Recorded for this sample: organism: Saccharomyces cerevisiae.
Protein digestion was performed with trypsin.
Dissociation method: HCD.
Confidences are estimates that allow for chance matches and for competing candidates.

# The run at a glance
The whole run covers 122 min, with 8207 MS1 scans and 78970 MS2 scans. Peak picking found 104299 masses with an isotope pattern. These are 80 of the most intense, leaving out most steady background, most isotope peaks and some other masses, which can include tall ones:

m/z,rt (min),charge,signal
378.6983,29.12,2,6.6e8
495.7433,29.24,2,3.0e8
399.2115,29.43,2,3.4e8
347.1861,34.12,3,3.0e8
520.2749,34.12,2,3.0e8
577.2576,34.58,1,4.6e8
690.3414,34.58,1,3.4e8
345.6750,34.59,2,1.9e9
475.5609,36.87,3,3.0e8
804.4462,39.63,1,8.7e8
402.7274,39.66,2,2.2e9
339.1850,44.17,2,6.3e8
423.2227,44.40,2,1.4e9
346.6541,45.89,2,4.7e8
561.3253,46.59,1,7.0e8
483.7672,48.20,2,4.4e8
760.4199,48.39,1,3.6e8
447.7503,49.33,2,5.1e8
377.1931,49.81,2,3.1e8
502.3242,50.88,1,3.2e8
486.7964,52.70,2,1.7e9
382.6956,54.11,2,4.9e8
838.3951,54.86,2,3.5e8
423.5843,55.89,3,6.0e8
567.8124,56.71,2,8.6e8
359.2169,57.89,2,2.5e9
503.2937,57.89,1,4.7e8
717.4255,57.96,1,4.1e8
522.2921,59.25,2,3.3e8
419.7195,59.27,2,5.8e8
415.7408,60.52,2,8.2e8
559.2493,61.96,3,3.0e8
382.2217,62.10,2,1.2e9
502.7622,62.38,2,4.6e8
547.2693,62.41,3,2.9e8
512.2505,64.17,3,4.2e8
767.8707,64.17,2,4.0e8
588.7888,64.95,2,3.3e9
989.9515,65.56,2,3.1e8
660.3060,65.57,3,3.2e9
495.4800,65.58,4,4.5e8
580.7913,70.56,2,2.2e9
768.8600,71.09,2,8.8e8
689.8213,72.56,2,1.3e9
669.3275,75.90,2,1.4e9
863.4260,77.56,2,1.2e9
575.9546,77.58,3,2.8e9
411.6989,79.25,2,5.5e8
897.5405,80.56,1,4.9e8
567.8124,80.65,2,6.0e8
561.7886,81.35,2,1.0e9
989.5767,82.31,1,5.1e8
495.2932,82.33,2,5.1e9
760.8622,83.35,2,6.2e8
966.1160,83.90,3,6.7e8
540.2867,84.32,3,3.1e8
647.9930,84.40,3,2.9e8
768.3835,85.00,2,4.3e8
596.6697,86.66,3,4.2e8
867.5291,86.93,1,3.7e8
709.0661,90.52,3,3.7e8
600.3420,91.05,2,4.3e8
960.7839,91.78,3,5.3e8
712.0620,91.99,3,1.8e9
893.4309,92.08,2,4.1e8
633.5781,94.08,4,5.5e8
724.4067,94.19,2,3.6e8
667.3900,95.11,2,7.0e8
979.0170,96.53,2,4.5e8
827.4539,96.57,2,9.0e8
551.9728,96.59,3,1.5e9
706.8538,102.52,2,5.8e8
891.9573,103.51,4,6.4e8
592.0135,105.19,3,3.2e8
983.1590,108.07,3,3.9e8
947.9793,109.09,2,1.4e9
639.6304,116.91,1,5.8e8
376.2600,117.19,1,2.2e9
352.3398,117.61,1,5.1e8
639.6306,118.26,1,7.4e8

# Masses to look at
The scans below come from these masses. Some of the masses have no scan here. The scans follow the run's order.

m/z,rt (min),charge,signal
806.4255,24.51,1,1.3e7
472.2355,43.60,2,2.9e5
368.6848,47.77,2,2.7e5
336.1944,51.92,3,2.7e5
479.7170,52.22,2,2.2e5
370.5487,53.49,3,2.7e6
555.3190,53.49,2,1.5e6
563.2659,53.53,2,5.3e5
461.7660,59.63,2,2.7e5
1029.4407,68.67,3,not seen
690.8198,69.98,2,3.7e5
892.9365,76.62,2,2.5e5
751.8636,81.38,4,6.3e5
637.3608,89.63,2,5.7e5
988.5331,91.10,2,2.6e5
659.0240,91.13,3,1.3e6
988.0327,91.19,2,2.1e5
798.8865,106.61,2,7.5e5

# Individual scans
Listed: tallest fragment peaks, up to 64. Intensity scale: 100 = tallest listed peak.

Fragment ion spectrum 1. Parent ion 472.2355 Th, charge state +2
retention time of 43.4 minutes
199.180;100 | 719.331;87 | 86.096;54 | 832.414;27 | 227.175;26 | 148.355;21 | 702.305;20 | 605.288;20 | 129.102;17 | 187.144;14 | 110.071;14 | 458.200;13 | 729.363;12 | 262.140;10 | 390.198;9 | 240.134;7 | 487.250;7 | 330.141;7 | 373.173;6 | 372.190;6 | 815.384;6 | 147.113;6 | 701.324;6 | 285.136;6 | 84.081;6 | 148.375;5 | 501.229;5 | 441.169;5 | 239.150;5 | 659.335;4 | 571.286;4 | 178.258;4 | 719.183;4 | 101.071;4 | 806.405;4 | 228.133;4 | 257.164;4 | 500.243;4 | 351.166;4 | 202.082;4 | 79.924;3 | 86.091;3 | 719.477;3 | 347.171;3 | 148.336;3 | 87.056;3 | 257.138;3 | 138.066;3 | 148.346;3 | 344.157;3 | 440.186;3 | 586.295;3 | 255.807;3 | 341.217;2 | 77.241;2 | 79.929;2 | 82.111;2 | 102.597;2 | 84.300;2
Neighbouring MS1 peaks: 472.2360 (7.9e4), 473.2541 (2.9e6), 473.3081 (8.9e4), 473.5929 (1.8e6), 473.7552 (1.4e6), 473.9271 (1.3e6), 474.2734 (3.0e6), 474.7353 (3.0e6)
Interpretation: HFATPQDK
How sure: fairly confident, 90%
Interpreted peaks: 84.081: Imm-K-NH3; 101.071: Imm-Q; 110.071: Imm-H; 129.102: y1-H2O; 147.113: y1; 257.138: a2; 262.140: y2; 285.136: b2; 372.190: y3-H2O; 373.173: y3-NH3; 390.198: y3; 487.250: y4; 659.335: y6; 806.405: y7

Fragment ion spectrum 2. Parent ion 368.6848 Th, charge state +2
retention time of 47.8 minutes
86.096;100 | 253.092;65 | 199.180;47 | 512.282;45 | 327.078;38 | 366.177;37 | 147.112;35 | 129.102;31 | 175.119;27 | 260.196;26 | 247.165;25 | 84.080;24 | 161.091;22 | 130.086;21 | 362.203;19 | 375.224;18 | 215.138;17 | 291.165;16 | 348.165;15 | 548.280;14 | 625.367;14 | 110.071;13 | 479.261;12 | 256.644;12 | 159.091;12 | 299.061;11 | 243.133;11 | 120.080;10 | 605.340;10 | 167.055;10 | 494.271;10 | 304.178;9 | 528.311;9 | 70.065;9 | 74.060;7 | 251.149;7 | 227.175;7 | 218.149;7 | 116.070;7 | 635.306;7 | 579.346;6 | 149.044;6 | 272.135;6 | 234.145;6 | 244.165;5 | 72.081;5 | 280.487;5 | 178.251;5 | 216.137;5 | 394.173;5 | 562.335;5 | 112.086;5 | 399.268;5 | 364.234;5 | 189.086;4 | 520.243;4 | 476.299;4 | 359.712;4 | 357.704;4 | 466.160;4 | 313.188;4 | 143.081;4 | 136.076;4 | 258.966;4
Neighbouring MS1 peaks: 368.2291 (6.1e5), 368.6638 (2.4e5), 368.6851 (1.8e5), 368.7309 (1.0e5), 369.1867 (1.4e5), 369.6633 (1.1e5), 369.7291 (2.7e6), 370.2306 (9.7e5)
Interpretation: TSWAGSK
How sure: confident, 99%
Interpreted peaks: 74.060: a1; 84.080: Imm-K-NH3; 129.102: y1-H2O; 130.086: y1-NH3; 147.112: y1; 159.091: Imm-W; 161.091: a2; 189.086: b2; 216.137: y2-H2O; 234.145: y2; 291.165: y3; 362.203: y4; 548.280: y5; 635.306: y6

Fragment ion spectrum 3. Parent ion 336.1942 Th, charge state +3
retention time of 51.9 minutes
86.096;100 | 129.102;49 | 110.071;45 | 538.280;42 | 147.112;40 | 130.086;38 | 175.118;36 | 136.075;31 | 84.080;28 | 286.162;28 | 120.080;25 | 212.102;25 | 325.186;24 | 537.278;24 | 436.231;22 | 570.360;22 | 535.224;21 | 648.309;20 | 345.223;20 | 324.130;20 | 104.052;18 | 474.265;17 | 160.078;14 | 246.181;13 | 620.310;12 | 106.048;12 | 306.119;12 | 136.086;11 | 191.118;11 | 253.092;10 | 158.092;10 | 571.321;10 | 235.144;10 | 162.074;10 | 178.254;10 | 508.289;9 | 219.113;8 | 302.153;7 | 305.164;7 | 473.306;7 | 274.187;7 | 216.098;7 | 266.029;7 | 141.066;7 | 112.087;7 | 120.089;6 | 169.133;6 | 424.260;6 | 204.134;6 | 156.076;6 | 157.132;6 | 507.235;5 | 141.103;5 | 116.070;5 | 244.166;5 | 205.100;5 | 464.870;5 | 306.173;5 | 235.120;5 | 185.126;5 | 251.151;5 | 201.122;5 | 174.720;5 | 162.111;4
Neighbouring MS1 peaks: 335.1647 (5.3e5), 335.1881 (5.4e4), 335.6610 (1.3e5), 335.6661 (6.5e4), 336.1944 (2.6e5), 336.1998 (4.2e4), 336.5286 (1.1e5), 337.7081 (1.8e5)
Interpretation: IADHPNIVK
How sure: confident, 99%
Interpreted peaks: 84.080: Imm-K-NH3; 86.096: Imm-L/I; 110.071: Imm-H; 129.102: y1-H2O; 130.086: y1-NH3; 147.112: y1; 157.132: a2; 185.126: b2; 219.113: b4++; 246.181: y2; 324.130: int(ADH); 325.186: int(PNI); 473.306: y4; 570.360: y5; 620.310: a6; 648.309: b6

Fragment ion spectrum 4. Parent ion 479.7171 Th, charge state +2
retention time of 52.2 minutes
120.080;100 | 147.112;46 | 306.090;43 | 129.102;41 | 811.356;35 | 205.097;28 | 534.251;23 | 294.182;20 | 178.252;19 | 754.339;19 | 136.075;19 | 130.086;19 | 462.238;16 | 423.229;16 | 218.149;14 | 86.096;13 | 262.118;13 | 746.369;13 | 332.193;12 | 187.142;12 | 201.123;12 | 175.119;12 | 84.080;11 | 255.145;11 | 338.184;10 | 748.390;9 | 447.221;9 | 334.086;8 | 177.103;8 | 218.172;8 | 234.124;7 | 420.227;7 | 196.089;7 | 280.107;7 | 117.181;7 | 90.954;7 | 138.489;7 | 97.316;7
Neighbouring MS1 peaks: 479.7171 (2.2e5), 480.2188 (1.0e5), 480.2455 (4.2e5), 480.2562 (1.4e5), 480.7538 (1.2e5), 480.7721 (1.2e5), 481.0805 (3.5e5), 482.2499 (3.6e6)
Interpretation: FGGYSN(deam)NAK
How sure: fairly confident, 85%
Not ruled out: FGGYSNN(deam)AK (doubtful, 15%)
Localization is not certain.
Interpreted peaks under the best match: 84.080: Imm-K-NH3; 120.080: Imm-F; 129.102: y1-H2O; 130.086: y1-NH3; 136.075: Imm-Y; 147.112: y1; 177.103: a2; 201.123: y2-NH3; 205.097: b2; 218.149: y2; 234.124: a3; 262.118: b3; 332.193: y3; 447.221: y4; 534.251: y5; 754.339: y7; 811.356: y8

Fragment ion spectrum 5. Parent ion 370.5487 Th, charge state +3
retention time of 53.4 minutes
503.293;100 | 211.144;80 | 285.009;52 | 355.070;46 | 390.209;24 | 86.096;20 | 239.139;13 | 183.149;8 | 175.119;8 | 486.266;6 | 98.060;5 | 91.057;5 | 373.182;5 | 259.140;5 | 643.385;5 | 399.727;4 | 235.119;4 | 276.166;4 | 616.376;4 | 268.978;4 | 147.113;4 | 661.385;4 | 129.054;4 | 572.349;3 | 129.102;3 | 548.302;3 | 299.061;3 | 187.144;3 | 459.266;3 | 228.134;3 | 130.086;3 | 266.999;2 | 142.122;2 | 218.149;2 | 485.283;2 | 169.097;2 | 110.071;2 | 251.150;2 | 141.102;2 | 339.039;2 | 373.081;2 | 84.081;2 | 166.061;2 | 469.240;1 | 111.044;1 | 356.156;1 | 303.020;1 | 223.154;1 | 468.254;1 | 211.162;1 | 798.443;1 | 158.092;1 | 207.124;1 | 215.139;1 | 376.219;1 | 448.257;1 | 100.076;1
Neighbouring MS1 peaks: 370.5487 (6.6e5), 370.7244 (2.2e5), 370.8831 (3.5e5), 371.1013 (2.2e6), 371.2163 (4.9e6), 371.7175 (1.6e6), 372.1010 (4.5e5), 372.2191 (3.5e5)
Interpretation: ITPHLTASAAK
How sure: fairly confident, 90%
Interpreted peaks: 84.081: Imm-K-NH3; 86.096: Imm-L/I; 110.071: Imm-H; 129.102: y1-H2O; 130.086: y1-NH3; 147.113: y1; 187.144: a2; 215.139: b2; 218.149: y2; 376.219: y4; 399.727: y8++; 448.257: y9++; 548.302: y6; 643.385: y7-H2O; 661.385: y7; 798.443: y8

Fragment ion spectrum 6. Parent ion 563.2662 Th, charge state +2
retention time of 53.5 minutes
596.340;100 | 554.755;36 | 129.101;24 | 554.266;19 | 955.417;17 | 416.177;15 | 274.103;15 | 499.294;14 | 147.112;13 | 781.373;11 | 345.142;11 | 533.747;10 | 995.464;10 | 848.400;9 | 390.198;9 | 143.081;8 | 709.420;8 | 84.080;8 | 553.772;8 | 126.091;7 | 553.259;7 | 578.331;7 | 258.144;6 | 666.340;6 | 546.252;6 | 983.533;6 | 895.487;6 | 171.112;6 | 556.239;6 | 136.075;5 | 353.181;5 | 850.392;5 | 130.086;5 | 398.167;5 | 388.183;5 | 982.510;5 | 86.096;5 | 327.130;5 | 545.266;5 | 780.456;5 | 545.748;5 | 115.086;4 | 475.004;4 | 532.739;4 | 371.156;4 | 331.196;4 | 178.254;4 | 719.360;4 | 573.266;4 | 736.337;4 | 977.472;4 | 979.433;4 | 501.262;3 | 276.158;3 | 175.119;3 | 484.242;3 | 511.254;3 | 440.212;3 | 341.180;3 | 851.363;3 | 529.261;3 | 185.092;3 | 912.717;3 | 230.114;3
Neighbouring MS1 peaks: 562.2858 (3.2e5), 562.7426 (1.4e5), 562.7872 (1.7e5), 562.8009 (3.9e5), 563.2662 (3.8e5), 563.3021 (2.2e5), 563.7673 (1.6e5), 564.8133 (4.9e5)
Interpretation: [+42.0106]-KC[+71.0371]DIYNEK
How sure: doubtful, 35%
Interpreted peaks: 84.080: Imm-K-NH3; 86.096: Imm-L/I; 129.101: y1-H2O; 130.086: y1-NH3; 136.075: Imm-Y; 147.112: y1; 171.112: b1; 258.144: y2-H2O; 276.158: y2; 390.198: y3; 553.259: y4; 554.266: precursor-H2O++; 554.755: precursor-NH3++; 556.239: b4-NH3; 573.266: b4; 666.340: y5; 736.337: b5; 781.373: y6; 850.392: b6; 955.417: y7; 979.433: b7

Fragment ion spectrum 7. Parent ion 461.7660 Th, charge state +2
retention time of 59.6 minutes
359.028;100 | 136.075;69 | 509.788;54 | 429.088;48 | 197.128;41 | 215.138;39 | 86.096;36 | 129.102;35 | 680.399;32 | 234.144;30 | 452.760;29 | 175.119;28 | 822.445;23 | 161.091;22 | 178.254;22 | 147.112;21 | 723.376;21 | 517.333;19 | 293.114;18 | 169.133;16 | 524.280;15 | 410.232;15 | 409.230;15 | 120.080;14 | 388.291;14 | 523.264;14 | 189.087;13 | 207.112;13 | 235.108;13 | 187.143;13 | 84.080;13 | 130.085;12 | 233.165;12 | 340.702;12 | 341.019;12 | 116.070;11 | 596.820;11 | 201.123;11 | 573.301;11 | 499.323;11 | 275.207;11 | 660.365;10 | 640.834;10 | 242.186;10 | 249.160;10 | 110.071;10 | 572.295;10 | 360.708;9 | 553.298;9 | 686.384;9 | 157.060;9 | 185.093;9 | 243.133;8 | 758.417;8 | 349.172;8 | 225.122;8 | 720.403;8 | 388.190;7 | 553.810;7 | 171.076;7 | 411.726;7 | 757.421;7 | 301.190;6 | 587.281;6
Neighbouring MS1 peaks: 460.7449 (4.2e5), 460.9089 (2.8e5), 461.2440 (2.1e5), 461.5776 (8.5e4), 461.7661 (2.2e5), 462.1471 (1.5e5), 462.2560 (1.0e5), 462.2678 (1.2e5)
Interpretation: ELYELKK
How sure: confident, 98%
Interpreted peaks: 84.080: Imm-K-NH3; 86.096: Imm-L/I; 129.102: y1-H2O; 130.085: y1-NH3; 136.075: Imm-Y; 147.112: y1; 215.138: a2; 225.122: b2-H2O; 243.133: b2; 275.207: y2; 340.702: y5++; 388.190: b3-H2O; 388.291: y3; 452.760: precursor-H2O++; 499.323: y4-H2O; 517.333: y4; 680.399: y5

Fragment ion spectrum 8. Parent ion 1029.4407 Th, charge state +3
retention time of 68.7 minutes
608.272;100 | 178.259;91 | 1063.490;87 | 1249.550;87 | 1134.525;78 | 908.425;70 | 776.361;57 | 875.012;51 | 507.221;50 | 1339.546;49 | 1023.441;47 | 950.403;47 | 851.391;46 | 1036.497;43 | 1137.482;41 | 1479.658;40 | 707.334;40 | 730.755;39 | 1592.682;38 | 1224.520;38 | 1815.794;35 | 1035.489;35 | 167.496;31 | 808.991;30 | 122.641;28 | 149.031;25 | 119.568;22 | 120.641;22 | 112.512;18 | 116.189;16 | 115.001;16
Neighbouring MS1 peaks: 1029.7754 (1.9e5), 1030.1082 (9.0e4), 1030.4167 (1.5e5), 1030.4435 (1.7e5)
Interpretation: IFRDDEC[+71.0371]LADNNNGVDSNN[+0.9840]GGSVTC[+71.0371]ADK
How sure: fairly confident, 85%
Interpreted peaks: 507.221: y4; 608.272: y5; 707.334: y6; 776.361: b6; 851.391: y8; 908.425: y9; 950.403: b7; 1023.441: y10; 1035.489: a8; 1036.497: a8 M+1; 1063.490: b8; 1134.525: b9; 1137.482: y11; 1224.520: y12; 1249.550: b10; 1339.546: y13

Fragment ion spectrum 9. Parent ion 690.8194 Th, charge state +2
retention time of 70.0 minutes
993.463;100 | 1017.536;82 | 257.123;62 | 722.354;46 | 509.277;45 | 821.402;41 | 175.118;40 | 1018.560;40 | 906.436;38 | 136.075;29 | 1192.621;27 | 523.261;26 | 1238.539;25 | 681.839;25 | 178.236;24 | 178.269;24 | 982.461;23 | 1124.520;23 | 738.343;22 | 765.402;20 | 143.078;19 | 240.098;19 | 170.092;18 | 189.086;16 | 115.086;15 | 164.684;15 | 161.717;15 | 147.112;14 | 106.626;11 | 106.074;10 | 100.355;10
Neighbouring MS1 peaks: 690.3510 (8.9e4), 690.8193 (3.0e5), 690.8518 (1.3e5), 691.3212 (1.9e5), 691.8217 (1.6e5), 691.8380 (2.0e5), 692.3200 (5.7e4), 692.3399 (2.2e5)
Interpretation: AANMSDDESSLIK
How sure: fairly confident, 90%
Interpreted peaks: 115.086: a2; 143.078: b2; 147.112: y1; 240.098: b3-NH3; 257.123: b3; 906.436: y8; 993.463: y9; 1124.520: y10; 1238.539: y11

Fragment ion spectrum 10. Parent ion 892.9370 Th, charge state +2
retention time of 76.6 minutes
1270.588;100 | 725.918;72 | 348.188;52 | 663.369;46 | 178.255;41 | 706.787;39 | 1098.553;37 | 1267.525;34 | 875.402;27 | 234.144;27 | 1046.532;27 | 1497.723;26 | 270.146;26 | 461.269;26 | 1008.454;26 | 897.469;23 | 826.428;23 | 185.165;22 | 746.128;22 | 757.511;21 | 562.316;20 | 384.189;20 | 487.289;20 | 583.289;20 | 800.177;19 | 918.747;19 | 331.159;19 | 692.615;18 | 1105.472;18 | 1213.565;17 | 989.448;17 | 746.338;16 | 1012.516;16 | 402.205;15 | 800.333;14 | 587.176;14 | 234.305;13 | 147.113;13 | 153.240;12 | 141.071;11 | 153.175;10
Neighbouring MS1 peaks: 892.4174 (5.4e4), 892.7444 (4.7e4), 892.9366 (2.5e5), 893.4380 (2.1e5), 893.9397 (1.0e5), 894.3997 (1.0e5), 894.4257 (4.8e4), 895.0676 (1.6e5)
Interpretation: SSLGGIGDSNAYTTINSK
How sure: confident, 99%
Interpreted peaks: 147.113: y1; 234.144: y2; 270.146: b3-H2O; 331.159: y3-NH3; 348.188: y3; 384.189: b5-H2O; 402.205: b5; 461.269: y4; 562.316: y5; 663.369: y6; 826.428: y7; 897.469: y8; 1098.553: y10; 1105.472: b12-NH3; 1213.565: y11; 1270.588: y12; 1497.723: y15

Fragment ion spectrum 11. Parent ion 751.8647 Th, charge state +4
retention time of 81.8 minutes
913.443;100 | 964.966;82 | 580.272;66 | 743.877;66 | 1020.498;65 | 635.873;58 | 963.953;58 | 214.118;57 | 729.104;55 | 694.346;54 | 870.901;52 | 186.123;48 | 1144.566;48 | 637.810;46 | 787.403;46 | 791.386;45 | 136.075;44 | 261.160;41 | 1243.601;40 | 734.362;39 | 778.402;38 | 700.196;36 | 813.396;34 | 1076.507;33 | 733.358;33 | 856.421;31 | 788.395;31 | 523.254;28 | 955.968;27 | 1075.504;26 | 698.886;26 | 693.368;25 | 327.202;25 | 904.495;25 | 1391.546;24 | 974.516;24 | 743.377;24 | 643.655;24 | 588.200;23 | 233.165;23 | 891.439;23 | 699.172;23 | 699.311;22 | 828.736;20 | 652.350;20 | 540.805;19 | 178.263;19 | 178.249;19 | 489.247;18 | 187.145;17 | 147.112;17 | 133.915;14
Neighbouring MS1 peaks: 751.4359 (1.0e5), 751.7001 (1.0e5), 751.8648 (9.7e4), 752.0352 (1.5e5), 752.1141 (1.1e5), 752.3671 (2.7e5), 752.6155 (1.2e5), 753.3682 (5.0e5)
Interpretation: KGDAIHHGHSYAIVSPGNSYGYLGGGFDK
How sure: fairly confident, 90%
Interpreted peaks: 136.075: Imm-Y; 147.112: y1; 186.123: b2; 523.254: y5; 580.272: y6; 637.810: b12++; 643.655: b19+++; 693.368: y7; 694.346: b13++; 743.877: b14++; 778.402: b15-H2O++; 787.403: b15++; 856.421: y8; 913.443: y9; 955.968: b19-H2O++; 964.966: b19++; 1076.507: y10

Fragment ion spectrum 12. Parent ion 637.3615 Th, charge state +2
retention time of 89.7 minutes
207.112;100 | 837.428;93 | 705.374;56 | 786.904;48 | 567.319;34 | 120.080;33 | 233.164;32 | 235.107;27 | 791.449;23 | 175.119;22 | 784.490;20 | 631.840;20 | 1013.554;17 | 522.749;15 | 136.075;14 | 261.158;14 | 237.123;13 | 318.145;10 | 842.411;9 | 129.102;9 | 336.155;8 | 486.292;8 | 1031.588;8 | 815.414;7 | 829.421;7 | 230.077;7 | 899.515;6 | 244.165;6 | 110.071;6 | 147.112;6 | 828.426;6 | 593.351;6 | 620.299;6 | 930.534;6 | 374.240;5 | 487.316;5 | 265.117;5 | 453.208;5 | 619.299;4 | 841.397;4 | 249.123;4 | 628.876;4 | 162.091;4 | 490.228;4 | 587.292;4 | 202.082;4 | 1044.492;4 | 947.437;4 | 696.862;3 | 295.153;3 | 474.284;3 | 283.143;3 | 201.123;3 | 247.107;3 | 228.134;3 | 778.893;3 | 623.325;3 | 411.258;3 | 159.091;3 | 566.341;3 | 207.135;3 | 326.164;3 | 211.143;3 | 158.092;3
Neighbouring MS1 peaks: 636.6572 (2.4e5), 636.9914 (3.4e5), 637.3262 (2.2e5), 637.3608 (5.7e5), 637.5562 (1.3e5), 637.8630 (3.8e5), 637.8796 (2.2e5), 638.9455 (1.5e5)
Interpretation: FLNDPSIILNK
How sure: confident, 99%
Interpreted peaks: 120.080: Imm-F; 129.102: y1-H2O; 147.112: y1; 233.164: a2; 261.158: b2; 374.240: y3; 487.316: y4; 490.228: b4; 784.490: y7; 899.515: y8; 1013.554: b9

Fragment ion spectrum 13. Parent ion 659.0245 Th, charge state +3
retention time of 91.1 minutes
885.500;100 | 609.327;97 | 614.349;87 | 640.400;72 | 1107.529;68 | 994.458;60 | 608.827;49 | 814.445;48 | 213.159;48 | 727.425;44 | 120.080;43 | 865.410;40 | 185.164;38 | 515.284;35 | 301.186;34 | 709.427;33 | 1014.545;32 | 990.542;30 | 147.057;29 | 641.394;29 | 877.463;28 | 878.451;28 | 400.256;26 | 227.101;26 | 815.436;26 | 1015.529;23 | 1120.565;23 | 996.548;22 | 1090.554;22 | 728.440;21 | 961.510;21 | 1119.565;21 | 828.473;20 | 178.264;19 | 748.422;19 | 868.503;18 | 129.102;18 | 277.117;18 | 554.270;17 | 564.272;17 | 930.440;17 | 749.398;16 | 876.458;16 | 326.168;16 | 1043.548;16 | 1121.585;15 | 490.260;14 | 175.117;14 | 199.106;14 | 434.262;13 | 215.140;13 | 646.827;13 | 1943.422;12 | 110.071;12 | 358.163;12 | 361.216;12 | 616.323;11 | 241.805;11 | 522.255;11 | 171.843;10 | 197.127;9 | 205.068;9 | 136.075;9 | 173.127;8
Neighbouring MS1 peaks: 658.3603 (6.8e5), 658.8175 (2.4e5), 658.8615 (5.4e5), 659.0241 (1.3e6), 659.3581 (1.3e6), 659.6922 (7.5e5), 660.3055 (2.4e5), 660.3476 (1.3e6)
Interpretation: KPLSTIC[+71.0371]FEGTIVDVGPK
How sure: fairly confident, 90%
Interpreted peaks: 120.080: Imm-F; 129.102: y1-H2O; 301.186: y3; 400.256: y4; 515.284: y5; 614.349: y6; 616.323: y17+++; 640.400: b6; 709.427: y7-H2O; 727.425: y7; 814.445: b7; 828.473: y8; 885.500: y9; 961.510: b8; 1014.545: y10; 1090.554: b9

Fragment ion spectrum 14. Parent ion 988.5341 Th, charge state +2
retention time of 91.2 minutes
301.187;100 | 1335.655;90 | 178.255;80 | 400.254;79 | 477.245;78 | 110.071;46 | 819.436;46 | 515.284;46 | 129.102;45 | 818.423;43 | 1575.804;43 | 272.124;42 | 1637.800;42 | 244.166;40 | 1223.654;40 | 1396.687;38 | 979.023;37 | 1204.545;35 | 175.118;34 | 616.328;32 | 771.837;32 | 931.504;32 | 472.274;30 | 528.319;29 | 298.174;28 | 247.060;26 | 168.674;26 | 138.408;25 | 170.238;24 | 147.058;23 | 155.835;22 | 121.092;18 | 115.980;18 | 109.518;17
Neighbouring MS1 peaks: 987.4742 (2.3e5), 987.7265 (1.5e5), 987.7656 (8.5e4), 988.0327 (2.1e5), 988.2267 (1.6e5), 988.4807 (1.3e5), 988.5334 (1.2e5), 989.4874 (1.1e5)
Interpretation: KPLSTIC[+71.0371]FEGTIVDVGPK via the M+1 peak
How sure: fairly confident, 90%
Interpreted peaks: 129.102: y1-H2O; 244.166: y2; 272.124: int(DVG); 298.174: int(PLS); 301.187: y3; 400.254: y4; 515.284: y5; 979.023: precursor-H2O++; 1335.655: y12; 1575.804: b14

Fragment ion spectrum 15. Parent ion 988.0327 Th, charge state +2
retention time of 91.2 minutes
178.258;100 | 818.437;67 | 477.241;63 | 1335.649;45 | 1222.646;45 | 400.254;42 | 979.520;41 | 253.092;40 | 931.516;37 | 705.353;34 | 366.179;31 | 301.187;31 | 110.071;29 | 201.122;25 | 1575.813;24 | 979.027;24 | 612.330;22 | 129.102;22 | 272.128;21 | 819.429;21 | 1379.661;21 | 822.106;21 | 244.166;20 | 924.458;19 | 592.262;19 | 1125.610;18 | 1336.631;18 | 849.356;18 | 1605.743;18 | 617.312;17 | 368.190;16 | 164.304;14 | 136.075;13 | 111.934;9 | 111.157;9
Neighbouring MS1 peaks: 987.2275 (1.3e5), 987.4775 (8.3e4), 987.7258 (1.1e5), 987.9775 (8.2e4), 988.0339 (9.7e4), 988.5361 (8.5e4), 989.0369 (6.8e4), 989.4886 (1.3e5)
Interpretation: KPLSTIC[+71.0371]FEGTIVDVGPK
How sure: tentative, 60%
Interpreted peaks: 129.102: y1-H2O; 244.166: y2; 301.187: y3; 400.254: y4; 979.027: precursor-H2O++; 979.520: precursor-NH3++; 1335.649: y12; 1575.813: b14

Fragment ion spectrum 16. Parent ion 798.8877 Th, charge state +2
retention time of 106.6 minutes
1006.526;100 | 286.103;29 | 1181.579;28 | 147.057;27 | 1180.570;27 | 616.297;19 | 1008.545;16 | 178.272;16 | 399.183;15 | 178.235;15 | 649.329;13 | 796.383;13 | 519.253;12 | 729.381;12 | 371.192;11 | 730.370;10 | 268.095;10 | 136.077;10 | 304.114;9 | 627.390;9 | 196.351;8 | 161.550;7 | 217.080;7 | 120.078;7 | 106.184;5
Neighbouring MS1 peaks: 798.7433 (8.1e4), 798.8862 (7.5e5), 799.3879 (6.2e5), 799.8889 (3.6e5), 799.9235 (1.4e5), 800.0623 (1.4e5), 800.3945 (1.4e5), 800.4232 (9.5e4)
Interpretation: ESSLC[+71.0371]PIFEEIMK
How sure: fairly confident, 90%
Interpreted peaks: 120.078: Imm-F; 217.080: b2; 286.103: b3-H2O; 304.114: b3; 399.183: b4-H2O; 616.297: int(PIFEE); 649.329: y5; 729.381: int(PIFEEI); 796.383: y6; 1006.526: y8; 1180.570: y9; 1181.579: y9 M+1

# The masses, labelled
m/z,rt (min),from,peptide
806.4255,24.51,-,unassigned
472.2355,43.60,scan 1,HFATPQDK
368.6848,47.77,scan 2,TSWAGSK
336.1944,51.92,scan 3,IADHPNIVK
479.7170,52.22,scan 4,FGGYSN(deam)NAK (site uncertain)
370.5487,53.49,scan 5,ITPHLTASAAK
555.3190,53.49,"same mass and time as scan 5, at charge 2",ITPHLTASAAK
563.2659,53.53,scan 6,[+42.0106]-KC[+71.0371]DIYNEK (only a guess)
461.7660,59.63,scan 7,ELYELKK
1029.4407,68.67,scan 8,IFRDDEC[+71.0371]LADNNNGVDSNN[+0.9840]GGSVTC[+71.0371]ADK
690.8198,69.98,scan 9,AANMSDDESSLIK
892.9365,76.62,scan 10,SSLGGIGDSNAYTTINSK
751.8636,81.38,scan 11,KGDAIHHGHSYAIVSPGNSYGYLGGGFDK
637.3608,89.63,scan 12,FLNDPSIILNK
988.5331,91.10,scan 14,KPLSTIC[+71.0371]FEGTIVDVGPK via the M+1 peak
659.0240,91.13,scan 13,KPLSTIC[+71.0371]FEGTIVDVGPK
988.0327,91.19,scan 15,KPLSTIC[+71.0371]FEGTIVDVGPK (uncertain)
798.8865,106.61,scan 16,ESSLC[+71.0371]PIFEEIMK